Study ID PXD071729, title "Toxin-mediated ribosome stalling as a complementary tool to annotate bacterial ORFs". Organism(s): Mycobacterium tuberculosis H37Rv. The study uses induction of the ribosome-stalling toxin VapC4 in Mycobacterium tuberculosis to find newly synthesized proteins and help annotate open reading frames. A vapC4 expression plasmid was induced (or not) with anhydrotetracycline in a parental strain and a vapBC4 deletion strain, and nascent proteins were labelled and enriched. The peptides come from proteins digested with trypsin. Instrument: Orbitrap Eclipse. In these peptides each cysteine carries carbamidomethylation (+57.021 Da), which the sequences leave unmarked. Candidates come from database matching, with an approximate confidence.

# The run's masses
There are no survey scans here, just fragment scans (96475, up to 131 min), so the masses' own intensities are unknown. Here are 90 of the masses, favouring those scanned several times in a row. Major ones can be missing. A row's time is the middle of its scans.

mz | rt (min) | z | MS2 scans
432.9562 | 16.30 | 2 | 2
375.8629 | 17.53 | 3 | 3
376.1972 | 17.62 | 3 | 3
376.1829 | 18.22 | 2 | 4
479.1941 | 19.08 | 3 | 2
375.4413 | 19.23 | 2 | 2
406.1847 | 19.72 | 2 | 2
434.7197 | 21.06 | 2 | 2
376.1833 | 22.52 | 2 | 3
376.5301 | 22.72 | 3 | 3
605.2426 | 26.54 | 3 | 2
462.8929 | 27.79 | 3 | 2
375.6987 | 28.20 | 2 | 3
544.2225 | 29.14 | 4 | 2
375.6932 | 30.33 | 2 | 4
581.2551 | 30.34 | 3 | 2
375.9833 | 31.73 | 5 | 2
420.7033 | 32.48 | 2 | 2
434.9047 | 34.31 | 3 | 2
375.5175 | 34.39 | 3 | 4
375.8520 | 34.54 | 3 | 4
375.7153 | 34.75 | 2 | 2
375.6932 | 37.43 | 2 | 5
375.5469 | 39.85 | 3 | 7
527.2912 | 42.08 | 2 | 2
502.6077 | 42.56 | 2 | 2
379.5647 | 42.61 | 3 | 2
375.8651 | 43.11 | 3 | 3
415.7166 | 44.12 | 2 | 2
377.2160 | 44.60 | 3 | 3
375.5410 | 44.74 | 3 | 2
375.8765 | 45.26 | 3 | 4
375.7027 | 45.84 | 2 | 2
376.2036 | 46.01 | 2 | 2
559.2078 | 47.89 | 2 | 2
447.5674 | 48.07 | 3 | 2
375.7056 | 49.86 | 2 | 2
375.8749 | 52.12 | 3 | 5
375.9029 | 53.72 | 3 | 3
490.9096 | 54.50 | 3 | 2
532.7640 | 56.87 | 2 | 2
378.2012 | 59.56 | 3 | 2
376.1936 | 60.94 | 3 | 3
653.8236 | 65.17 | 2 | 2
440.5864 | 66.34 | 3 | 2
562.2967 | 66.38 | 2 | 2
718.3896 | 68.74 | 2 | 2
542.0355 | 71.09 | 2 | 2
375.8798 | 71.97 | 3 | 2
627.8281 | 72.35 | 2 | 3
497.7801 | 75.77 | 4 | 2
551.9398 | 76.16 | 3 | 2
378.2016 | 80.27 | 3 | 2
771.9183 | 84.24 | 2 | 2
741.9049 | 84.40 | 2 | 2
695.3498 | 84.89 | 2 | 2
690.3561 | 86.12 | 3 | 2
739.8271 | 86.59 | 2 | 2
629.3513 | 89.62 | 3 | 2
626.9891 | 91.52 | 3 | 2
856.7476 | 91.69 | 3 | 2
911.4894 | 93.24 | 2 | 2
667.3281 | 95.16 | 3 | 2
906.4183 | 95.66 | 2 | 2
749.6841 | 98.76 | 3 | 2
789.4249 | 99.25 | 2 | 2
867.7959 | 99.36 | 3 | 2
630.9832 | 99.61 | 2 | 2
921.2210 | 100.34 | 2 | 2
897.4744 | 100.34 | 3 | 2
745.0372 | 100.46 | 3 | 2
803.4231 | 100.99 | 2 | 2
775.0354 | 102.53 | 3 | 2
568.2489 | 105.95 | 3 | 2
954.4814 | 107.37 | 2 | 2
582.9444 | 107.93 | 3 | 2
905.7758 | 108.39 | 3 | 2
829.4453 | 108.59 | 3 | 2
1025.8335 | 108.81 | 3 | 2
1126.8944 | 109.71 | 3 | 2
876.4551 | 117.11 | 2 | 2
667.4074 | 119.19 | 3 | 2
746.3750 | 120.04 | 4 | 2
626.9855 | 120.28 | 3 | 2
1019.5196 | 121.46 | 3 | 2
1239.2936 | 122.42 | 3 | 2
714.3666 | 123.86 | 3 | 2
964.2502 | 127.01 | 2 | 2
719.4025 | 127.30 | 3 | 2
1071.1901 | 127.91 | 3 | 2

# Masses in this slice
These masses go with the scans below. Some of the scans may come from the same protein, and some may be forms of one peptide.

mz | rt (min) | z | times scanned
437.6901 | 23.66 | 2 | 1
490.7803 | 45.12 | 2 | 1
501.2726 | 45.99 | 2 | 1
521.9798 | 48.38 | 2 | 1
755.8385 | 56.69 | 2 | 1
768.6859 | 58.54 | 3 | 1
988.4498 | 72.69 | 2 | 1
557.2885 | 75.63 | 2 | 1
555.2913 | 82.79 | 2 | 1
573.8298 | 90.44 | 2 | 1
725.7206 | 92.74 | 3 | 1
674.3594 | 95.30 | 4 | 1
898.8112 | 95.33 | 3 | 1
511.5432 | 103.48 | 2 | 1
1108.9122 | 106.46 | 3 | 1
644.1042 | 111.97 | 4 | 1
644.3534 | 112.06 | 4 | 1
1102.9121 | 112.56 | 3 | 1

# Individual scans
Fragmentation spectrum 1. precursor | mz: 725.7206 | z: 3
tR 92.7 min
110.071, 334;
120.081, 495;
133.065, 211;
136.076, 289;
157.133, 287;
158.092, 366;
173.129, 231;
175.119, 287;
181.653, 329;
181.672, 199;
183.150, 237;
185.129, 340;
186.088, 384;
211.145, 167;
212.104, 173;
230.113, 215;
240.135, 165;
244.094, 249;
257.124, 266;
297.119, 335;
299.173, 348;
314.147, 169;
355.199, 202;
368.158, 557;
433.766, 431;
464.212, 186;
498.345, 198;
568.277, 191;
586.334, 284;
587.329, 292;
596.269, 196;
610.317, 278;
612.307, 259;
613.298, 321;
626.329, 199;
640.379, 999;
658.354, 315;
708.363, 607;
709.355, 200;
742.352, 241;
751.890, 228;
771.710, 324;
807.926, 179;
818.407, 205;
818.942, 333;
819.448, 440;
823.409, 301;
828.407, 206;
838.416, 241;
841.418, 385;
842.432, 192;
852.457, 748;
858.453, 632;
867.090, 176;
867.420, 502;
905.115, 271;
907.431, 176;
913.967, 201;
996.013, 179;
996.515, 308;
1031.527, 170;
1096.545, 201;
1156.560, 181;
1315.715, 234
Rank 1: IAFQTIDAPDKEFLSPQVR
Assignment confidence: 0.90
Assignments:
y1	175.119
y5	586.334
y11	1315.715
y11 2+	658.354
y14 2+	807.926
y15 2+	858.453
y17 2+	996.013
y18 2+	1031.527
b2	185.129
y1-NH3	158.092
y16-NH3 2+	913.967
b8-H2O	842.432
a2	157.133
imm F	120.081
y17 2+ iso1	996.515

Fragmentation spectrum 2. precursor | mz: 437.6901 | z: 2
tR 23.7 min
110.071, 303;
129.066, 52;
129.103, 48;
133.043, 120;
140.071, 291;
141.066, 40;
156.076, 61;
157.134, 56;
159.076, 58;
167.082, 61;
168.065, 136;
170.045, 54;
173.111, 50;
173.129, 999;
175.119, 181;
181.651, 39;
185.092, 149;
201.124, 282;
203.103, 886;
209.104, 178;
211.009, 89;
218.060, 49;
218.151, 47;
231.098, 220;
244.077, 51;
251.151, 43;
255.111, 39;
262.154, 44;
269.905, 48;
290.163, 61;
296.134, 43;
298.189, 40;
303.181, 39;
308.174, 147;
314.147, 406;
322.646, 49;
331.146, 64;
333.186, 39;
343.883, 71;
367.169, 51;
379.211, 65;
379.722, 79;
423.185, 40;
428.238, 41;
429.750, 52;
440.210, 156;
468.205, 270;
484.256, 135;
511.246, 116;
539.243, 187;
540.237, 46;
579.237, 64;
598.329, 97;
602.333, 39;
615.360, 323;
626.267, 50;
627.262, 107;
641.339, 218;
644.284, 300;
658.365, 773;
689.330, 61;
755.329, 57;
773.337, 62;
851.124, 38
Rank 1: TECGLHAS
Assignment confidence: 0.98
Assignments:
y3	314.147
y5	484.256
y6	644.284
y6 2+	322.646
b2	231.098
y2-H2O	159.076
y3-H2O	296.134
y6-H2O	626.267
a2	203.103
internal GLH	308.174
internal CGL	331.146
internal GLHA	379.211
internal CGLH	468.205
imm H	110.071
imm C(cam)	133.043

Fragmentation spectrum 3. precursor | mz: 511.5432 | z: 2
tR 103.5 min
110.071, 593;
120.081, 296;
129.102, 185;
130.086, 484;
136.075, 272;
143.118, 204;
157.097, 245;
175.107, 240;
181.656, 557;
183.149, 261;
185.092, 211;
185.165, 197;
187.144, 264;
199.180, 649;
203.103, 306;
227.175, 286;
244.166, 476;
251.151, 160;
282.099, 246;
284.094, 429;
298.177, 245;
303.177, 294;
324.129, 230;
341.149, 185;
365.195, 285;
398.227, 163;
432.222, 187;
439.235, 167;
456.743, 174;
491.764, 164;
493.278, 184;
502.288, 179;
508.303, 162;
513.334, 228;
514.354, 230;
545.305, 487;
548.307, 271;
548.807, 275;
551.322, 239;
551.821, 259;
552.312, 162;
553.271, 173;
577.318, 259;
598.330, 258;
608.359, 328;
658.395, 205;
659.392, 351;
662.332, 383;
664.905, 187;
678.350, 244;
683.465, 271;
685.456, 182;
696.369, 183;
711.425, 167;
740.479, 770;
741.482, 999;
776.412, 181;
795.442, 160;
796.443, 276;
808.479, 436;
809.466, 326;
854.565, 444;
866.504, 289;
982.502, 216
Rank 1: unidentified

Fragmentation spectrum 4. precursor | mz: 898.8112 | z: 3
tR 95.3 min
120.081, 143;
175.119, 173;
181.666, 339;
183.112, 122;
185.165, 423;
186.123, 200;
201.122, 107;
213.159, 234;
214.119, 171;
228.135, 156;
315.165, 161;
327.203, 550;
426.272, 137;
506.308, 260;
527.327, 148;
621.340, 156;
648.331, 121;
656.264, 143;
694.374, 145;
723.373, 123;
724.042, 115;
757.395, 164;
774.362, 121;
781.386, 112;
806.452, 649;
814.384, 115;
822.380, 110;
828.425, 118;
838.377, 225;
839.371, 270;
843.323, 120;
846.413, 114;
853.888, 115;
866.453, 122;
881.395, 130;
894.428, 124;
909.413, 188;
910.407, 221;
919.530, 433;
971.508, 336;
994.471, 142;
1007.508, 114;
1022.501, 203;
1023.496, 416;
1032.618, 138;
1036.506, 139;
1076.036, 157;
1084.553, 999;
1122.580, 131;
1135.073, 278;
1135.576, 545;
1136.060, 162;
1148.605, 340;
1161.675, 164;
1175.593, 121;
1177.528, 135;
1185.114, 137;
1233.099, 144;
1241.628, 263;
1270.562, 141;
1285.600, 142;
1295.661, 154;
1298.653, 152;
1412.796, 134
Rank 1: VLNVTPEHTVAEQDELLGKDLFAR
Assignment confidence: 0.99
Assignments:
y1	175.119
y4	506.308
y5	621.340
y7	806.452
y8	919.530
y9	1032.618
y10	1161.675
y17 2+	971.508
y19 2+	1084.553
y20 2+	1135.073
y22 2+	1241.628
b2	213.159
b3	327.203
b4	426.272
b5	527.327
y12-NH3 2+	694.374
y19-NH3 2+	1076.036
y21-H2O 2+	1175.593
y22-NH3 2+	1233.099
a2	185.165
internal VT-H2O	183.112
internal GK	186.123
internal VT	201.122
internal NV	214.119
internal LN	228.135
internal NVT	315.165
imm F	120.081
y20 2+ iso1	1135.576

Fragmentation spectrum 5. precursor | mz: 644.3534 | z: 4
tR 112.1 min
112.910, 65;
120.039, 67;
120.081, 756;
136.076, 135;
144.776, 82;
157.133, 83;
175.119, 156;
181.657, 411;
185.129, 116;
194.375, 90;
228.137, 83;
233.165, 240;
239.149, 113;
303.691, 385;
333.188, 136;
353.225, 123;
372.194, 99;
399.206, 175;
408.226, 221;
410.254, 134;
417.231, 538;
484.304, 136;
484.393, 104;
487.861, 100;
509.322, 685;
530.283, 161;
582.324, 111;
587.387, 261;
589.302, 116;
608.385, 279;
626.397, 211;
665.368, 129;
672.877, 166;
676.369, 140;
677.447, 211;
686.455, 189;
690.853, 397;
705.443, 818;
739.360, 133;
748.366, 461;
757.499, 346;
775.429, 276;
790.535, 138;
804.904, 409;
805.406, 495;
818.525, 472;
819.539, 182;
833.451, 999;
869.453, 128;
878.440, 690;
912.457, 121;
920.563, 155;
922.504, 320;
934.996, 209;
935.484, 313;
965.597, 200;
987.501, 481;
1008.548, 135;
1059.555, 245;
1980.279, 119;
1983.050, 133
Rank 1: VRPGVPVIFLDTGYHFVETIGTR picked at isotope +1
Assignment confidence: 0.99
Assignments:
y1	175.119
y3	333.188
y6	676.369
y7	775.429
y8	922.504
y9	1059.555
y9 2+	530.283
y12 2+	690.853
y13 2+	748.366
y14 2+	804.904
y15 2+	878.440
y16 2+	934.996
b3	353.225
b4	410.254
b5	509.322
b6 2+	303.691
b7	705.443
b8	818.525
b9	965.597
y13-H2O 2+	739.360
b2-NH3	239.149
b2-NH3 2+	120.081
a7	677.447
a8	790.535
imm Y	136.076
y14 2+ iso1	805.406

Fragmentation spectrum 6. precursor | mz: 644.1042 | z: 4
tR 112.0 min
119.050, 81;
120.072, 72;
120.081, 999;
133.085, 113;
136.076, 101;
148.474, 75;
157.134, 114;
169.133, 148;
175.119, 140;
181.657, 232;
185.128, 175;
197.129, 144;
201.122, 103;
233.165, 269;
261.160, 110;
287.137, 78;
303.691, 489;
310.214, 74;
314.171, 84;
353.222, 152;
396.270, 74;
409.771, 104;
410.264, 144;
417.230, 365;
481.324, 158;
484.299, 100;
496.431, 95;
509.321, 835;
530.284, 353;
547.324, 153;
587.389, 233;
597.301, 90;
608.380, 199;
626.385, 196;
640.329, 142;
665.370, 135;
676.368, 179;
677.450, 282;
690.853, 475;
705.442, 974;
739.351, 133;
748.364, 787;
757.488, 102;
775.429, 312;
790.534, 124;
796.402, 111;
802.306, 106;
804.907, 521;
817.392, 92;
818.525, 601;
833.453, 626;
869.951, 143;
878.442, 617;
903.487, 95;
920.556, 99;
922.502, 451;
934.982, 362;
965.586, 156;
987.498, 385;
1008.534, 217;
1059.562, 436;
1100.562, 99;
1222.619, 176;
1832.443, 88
Rank 1: VRPGVPVIFLDTGYHFVETIGTR
Assignment confidence: 0.99
Assignments:
y1	175.119
y5	547.324
y6	676.368
y7	775.429
y8	922.502
y9	1059.562
y9 2+	530.284
y10	1222.619
y11 2+	640.329
y12 2+	690.853
y13 2+	748.364
y14 2+	804.907
y15 2+	878.442
y16 2+	934.982
b5	509.321
b6 2+	303.691
b7	705.442
b7 2+	353.222
b8	818.525
b8 2+	409.771
b9	965.586
y13-H2O 2+	739.351
y14-NH3 2+	796.402
b2-NH3 2+	120.081
a5	481.324
a7	677.450
a8	790.534
internal VP-CO	169.133
internal VP	197.129
internal IF-CO	233.165
internal IF	261.160
internal PVI	310.214
imm Y	136.076

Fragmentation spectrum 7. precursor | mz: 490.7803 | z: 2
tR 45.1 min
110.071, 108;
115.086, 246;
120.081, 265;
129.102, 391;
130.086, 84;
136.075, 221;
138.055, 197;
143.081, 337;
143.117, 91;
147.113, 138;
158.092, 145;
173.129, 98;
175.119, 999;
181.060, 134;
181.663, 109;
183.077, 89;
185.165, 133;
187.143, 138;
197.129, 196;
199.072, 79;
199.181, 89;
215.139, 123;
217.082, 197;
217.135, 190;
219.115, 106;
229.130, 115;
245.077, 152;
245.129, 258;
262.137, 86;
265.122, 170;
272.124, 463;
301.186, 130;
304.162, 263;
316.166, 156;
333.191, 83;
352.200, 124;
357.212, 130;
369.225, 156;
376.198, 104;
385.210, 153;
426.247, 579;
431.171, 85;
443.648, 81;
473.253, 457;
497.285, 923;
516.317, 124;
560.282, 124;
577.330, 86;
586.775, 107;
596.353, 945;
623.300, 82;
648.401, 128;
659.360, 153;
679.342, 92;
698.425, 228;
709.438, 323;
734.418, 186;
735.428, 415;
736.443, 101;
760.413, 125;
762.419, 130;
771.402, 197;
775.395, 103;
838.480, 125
Rank 1: AAEIVAGPPR
Assignment confidence: 0.99
Assignments:
y1	175.119
y3	369.225
y4	426.247
y5	497.285
y6	596.353
y7	709.438
y8	838.480
b2	143.081
b3	272.124
b4	385.210
y1-NH3	158.092
y3-NH3	352.200
a2	115.086
a4	357.212

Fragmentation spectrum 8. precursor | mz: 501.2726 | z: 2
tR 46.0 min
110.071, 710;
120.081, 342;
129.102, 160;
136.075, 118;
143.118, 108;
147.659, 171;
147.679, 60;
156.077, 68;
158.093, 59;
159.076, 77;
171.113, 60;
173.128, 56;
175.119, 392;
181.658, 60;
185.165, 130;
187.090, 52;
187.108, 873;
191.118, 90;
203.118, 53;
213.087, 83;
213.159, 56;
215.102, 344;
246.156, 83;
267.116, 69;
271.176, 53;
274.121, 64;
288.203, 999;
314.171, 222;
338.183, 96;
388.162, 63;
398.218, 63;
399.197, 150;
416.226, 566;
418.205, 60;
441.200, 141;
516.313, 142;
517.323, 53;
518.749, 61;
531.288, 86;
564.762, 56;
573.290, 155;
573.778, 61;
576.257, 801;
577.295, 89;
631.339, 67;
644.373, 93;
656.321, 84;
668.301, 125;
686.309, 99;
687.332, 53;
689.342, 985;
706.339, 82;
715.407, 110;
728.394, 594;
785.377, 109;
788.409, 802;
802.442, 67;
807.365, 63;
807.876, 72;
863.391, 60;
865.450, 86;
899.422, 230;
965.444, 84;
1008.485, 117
Rank 1: TGQALLGDAR
Assignment confidence: 0.75
Competing matches: QASALDIQR - 0.15
Assignments under the best match:
y1	175.119
y2	246.156
y4	418.205
y5	531.288
y6	644.373
y7	715.407
b2	159.076
y1-NH3	158.093
Likely interfering peptide: VAERAEEVNHHPDIDIR, charge 4, m/z 500.75; its peaks: b2 171.113, y2 288.203, y4 516.313, y5 631.339, y6 728.394, b7 785.377, y7 865.450

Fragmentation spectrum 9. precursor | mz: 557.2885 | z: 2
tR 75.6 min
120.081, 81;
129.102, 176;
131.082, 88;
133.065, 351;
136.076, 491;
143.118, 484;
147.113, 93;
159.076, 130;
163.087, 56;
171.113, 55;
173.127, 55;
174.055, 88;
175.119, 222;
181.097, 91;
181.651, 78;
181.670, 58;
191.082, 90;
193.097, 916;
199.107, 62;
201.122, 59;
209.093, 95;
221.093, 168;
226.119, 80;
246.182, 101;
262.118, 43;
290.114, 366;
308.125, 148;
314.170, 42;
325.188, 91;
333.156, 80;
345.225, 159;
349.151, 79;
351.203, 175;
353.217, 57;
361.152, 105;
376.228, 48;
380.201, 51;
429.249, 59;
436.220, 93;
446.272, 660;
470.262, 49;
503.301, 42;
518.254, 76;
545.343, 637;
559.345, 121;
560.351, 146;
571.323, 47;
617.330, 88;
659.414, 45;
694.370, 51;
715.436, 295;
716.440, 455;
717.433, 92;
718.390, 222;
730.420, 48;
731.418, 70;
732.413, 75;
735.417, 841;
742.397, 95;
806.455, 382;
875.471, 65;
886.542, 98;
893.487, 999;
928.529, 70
Rank 1: GYSAW(kyn)VTGLR
Assignment confidence: 0.90
Assignments:
y1	175.119
y3	345.225
y4	446.272
y5	545.343
y6	735.417
y7	806.455
y8	893.487
b2	221.093
b3	308.125
y4-NH3	429.249
y6-NH3	718.390
y8-H2O	875.471
b3-H2O	290.114
b4-H2O	361.152
a2	193.097
internal SA-CO	131.082
internal GL-CO	143.118
internal SA	159.076
internal GL	171.113
internal VT-CO	173.127
internal VT	201.122
internal AW(kyn)	262.118
internal SAW(kyn)	349.151
imm Y	136.076

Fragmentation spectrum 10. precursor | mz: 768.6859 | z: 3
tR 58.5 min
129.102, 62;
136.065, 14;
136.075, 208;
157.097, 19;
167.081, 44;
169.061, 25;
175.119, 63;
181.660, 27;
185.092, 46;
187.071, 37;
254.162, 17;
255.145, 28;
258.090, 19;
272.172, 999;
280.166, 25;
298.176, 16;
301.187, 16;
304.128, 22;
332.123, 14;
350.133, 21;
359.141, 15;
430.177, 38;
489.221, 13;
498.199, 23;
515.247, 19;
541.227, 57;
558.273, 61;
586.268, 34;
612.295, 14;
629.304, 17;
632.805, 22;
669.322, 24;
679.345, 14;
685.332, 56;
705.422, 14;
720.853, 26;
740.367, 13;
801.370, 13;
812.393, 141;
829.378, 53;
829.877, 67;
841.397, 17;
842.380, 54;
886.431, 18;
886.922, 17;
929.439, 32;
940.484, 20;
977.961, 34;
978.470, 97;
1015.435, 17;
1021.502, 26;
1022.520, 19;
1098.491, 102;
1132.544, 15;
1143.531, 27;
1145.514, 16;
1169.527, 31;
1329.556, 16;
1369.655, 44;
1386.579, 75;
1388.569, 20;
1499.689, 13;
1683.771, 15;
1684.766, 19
Rank 1: EGYPSIGCAPCTAKPAEGADPR
Assignment confidence: 0.99
Assignments:
y1	175.119
y2	272.172
y8	812.393
y9	940.484
y13	1369.655
y13 2+	685.332
y14 2+	720.853
y16 2+	829.378
y18 2+	929.439
y19 2+	977.961
b2	187.071
b3	350.133
y2-H2O	254.162
y2-NH3	255.145
b2-H2O	169.061
b3-H2O	332.123
b6-H2O	629.304
internal PS-CO	157.097
internal PS-H2O	167.081
internal PS	185.092
internal PC	258.090
internal PSI-H2O	280.166
internal PSI	298.176
internal TAK	301.187
internal PCT	359.141
internal APCT	430.177
internal PAEGAD	541.227
internal PCTAK	558.273
internal PSIGCA	586.268
imm Y	136.075
y16 2+ iso1	829.877

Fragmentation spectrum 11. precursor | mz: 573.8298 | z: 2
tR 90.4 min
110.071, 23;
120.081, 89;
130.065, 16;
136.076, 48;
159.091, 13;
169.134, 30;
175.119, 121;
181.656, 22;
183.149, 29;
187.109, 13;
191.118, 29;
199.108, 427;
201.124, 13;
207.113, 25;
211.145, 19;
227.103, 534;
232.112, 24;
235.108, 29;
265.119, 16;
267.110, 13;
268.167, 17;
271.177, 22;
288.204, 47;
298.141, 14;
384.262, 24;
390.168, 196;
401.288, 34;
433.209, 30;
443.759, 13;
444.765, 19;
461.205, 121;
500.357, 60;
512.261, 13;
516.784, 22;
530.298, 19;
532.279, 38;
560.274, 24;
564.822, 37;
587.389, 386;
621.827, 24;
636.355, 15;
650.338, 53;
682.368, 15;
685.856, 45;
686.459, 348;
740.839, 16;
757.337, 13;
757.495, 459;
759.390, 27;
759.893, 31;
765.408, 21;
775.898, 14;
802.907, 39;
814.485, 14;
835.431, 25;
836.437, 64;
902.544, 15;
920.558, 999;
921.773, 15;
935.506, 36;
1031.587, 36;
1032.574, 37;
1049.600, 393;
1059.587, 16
Rank 1: unidentified

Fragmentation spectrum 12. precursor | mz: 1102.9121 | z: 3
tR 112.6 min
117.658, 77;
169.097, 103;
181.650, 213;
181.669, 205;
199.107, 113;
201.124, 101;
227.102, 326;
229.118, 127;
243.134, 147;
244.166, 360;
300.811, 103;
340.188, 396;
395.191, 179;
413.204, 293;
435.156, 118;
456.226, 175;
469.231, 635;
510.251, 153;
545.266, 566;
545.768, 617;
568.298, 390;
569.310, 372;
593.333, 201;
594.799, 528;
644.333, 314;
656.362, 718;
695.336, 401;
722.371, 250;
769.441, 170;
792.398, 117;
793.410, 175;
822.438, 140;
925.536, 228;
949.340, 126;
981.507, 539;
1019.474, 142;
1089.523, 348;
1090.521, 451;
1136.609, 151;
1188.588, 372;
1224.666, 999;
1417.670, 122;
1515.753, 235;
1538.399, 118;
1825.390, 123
Rank 1: APEPAASAPPEAVVEVPELEVPAMGVLPTVDPK
Assignment confidence: 0.90
Assignments:
y2	244.166
y6	656.362
y7	769.441
y9	925.536
y12	1224.666
b2	169.097
b4	395.191
b8	695.336
b12	1089.523
b13	1188.588
y22-NH3 2+	1136.609
internal PEL	340.188
internal PTVD	413.204
internal PAMGV	456.226
internal PELE	469.231
internal PELEV	568.298
internal PAMGVL	569.310
internal PPEAVV	593.333
b12 iso1	1090.521

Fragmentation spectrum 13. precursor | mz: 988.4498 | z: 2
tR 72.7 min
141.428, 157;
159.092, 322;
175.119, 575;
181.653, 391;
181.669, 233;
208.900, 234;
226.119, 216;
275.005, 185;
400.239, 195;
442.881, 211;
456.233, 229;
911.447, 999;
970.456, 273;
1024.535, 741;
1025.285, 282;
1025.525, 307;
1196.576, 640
Rank 1: WTDETFGDIGGAGGGVSGHR
Assignment confidence: 0.90
Assignments:
y1	175.119
y4	456.233
y11	911.447
y12	1024.535
y14	1196.576
imm W	159.092

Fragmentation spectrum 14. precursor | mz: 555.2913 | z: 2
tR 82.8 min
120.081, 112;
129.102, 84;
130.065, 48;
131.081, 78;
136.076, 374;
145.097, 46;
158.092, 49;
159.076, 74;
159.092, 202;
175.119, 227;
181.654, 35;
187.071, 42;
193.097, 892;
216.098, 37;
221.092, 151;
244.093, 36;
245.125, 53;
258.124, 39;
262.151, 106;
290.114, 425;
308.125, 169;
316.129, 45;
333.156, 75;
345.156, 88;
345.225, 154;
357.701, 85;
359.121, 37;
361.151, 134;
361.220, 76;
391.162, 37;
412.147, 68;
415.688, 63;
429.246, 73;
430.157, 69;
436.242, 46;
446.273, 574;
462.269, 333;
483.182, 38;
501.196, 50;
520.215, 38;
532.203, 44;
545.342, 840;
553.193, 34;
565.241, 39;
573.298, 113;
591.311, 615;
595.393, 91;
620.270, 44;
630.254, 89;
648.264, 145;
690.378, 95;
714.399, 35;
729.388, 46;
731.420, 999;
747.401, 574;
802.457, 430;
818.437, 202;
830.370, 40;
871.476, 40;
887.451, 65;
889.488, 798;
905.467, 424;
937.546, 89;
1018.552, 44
Relative to scan 9, the neutral mass is about 3.99 Da lighter. Shared peaks include scan 9's b2, b3, y1, y3, y4 and y5. Moved by the same mass: that scan's y6 to 731.420, y7 to 802.457, y8 to 889.488.
Rank 1: GYSAWVTGLR
Assignment confidence: 0.99
Assignments:
y1	175.119
y3	345.225
y4	446.273
y5	545.342
y6	731.420
y7	802.457
y8	889.488
b2	221.092
b3	308.125
b5	565.241
y1-NH3	158.092
y4-NH3	429.246
y6-NH3	714.399
y6-NH3 2+	357.701
y8-H2O	871.476
y8-H2O 2+	436.242
b3-H2O	290.114
b4-H2O	361.151
a2	193.097
internal SA-CO	131.081
internal SA	159.076
internal AW	258.124
internal SAW	345.156
imm Y	136.076
imm W	159.092

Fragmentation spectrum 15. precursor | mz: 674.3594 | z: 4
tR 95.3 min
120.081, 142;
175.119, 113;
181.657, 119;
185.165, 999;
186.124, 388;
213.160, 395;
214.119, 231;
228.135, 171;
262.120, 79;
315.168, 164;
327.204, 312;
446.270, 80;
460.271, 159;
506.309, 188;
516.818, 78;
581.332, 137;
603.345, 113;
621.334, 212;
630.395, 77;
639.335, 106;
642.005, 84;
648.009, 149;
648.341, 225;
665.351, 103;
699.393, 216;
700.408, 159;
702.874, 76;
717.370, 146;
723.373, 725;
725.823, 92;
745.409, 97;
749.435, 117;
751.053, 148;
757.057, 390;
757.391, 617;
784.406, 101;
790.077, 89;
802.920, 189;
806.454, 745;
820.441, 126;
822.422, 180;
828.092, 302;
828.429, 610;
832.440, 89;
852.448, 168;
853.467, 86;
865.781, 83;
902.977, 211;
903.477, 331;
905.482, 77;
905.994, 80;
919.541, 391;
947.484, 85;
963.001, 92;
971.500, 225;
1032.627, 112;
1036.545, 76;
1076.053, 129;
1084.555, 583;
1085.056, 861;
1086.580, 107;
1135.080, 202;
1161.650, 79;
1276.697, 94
The same neutral mass as scan 4, at another charge and at about the same time. Shared peaks include scan 4's y5, y7, y8, y9, y10, y17 2+, y19 2+ and y20 2+.
Rank 1: VLNVTPEHTVAEQDELLGKDLFAR
Assignment confidence: 0.99
Assignments:
y1	175.119
y4	506.309
y5	621.334
y6	749.435
y7	806.454
y8	919.541
y8 2+	460.271
y9	1032.627
y9 2+	516.818
y10	1161.650
y10 2+	581.332
y11	1276.697
y12 2+	702.874
y14 2+	802.920
y15 2+	852.448
y16 2+	902.977
y17 2+	971.500
y17 3+	648.009
y19 2+	1084.555
y19 3+	723.373
y20 2+	1135.080
y20 3+	757.057
y21 3+	790.077
y22 3+	828.092
y23 3+	865.781
b2	213.160
b3	327.204
y17-NH3 2+	963.001
y19-NH3 2+	1076.053
a2	185.165
internal GK	186.124
internal NV	214.119
internal LN	228.135
internal NVT	315.168
imm F	120.081
y17 3+ iso1	648.341
y20 3+ iso1	757.391
y22 3+ iso1	828.429
y16 2+ iso1	903.477
y19 2+ iso1	1085.056

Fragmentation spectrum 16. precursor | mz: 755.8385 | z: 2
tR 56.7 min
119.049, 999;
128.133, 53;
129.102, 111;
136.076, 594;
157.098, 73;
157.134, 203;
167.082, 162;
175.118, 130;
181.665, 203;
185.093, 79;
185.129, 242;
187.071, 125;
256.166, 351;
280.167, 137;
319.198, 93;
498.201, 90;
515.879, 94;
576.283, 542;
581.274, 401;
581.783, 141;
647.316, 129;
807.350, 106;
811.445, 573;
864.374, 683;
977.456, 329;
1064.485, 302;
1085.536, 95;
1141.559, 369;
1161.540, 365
Relative to scan 10, this peptide measures about 793.37 Da lighter. The peaks in common include that scan's b2. Shifted by that mass, divided by the ion's charge: scan 10's y13 to 576.283 (y5 here), y19 2+ to 581.274 (y11 2+ here).
Rank 1: EGYPSIGCAPCTAK
Assignment confidence: 0.99
Assignments:
y3	319.198
y5	576.283
y7	807.350
y8	864.374
y9	977.456
y10	1064.485
y11	1161.540
y11 2+	581.274
b2	187.071
y1-H2O	129.102
internal PS-CO	157.098
internal PS-H2O	167.082
internal PS	185.093
imm Y	136.076

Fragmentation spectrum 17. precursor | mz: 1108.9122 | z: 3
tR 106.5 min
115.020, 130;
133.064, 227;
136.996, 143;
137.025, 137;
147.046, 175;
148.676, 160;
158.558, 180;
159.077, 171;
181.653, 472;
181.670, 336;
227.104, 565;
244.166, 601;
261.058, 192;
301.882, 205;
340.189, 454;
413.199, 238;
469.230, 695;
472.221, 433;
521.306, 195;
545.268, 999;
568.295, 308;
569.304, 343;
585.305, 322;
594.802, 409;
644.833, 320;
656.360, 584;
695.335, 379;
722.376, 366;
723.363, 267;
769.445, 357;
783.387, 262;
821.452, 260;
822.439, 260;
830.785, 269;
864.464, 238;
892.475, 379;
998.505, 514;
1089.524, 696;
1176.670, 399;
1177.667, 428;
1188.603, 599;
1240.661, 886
Rank 1: APEPAASAPPEAVVEVPELEVPAM(ox)GVLPTVDPK picked at isotope +2
Assignment confidence: 0.60
Competing matches: something else - 0.40
Assignments:
y2	244.166
y6	656.360
y7	769.445
y12	1240.661
b8	695.335
b12	1089.524
b13	1188.603
y12-CH4SO	1176.670
internal PEL	340.189
internal PELE	469.230
internal PAM(ox)GV	472.221
internal PELEV	568.295
internal PAM(ox)GVL	585.305
internal PELEV iso1	569.304
y12-CH4SO iso1	1177.667

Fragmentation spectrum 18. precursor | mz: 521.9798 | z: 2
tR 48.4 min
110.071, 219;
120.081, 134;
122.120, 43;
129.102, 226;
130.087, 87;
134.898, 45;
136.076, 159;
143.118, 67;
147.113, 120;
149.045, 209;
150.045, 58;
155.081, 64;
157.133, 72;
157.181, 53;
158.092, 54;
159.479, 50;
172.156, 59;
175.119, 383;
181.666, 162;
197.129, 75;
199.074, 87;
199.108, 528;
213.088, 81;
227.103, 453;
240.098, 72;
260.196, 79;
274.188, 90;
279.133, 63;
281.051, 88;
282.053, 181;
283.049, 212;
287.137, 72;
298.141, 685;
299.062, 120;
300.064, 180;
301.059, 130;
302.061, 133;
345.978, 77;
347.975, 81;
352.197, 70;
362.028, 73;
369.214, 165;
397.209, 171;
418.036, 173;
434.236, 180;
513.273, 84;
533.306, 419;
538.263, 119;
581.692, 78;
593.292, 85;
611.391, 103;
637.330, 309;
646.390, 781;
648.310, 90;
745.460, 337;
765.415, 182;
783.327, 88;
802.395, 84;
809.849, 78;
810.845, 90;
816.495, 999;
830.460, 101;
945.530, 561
Rank 1: no peptide assigned
Some peaks fit a peptide that may have been co-isolated: PEAVIVSTAR, charge 2, m/z 521.80; its peaks: y1 175.119, b2 227.103, b3 298.141, b4 397.209, y4 434.236, y5 533.306, y6 646.390, y7 745.460, y8 816.495, y9 945.530

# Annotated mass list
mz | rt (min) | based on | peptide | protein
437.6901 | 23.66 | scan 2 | TECGLHAS | cysH
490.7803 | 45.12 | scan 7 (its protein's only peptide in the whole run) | AAEIVAGPPR | folB (rests on one peptide)
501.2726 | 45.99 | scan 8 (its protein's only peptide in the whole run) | TGQALLGDAR (uncertain) | Rv2308 (or a close relative), if the peptide is right (rests on one peptide)
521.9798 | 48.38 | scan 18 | unknown | -
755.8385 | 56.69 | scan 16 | EGYPSIGCAPCTAK | cysH
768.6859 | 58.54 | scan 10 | EGYPSIGCAPCTAKPAEGADPR | cysH
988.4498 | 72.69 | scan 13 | WTDETFGDIGGAGGGVSGHR | cysH
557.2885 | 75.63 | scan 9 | GYSAW(kyn)VTGLR | cysH
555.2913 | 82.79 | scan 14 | GYSAWVTGLR | cysH
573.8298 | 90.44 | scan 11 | unknown | -
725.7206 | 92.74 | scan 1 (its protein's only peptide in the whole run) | IAFQTIDAPDKEFLSPQVR | Transglutaminase-like domain-containing protein (I6XWA9) (rests on one peptide)
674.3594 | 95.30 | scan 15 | VLNVTPEHTVAEQDELLGKDLFAR | cysH
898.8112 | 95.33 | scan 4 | VLNVTPEHTVAEQDELLGKDLFAR | cysH
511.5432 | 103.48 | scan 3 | unknown | -
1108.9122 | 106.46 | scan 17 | APEPAASAPPEAVVEVPELEVPAM(ox)GVLPTVDPK picked at isotope +2 (uncertain) | PPE52, if the peptide is right
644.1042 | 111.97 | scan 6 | VRPGVPVIFLDTGYHFVETIGTR | cysH
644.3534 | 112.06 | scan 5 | VRPGVPVIFLDTGYHFVETIGTR picked at isotope +1 | cysH
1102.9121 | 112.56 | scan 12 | APEPAASAPPEAVVEVPELEVPAMGVLPTVDPK | PPE52

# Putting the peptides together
- Scans 2, 4, 5, 6, 9, 10, 13, 14, 15 and 16: 7 peptides of Adenosine 5'-phosphosulfate reductase (cysH, P9WIK3). These scans cover residues 35-54, 79-101, 112-135, 155-164, 216-237 and 247-254 of its 254 residues.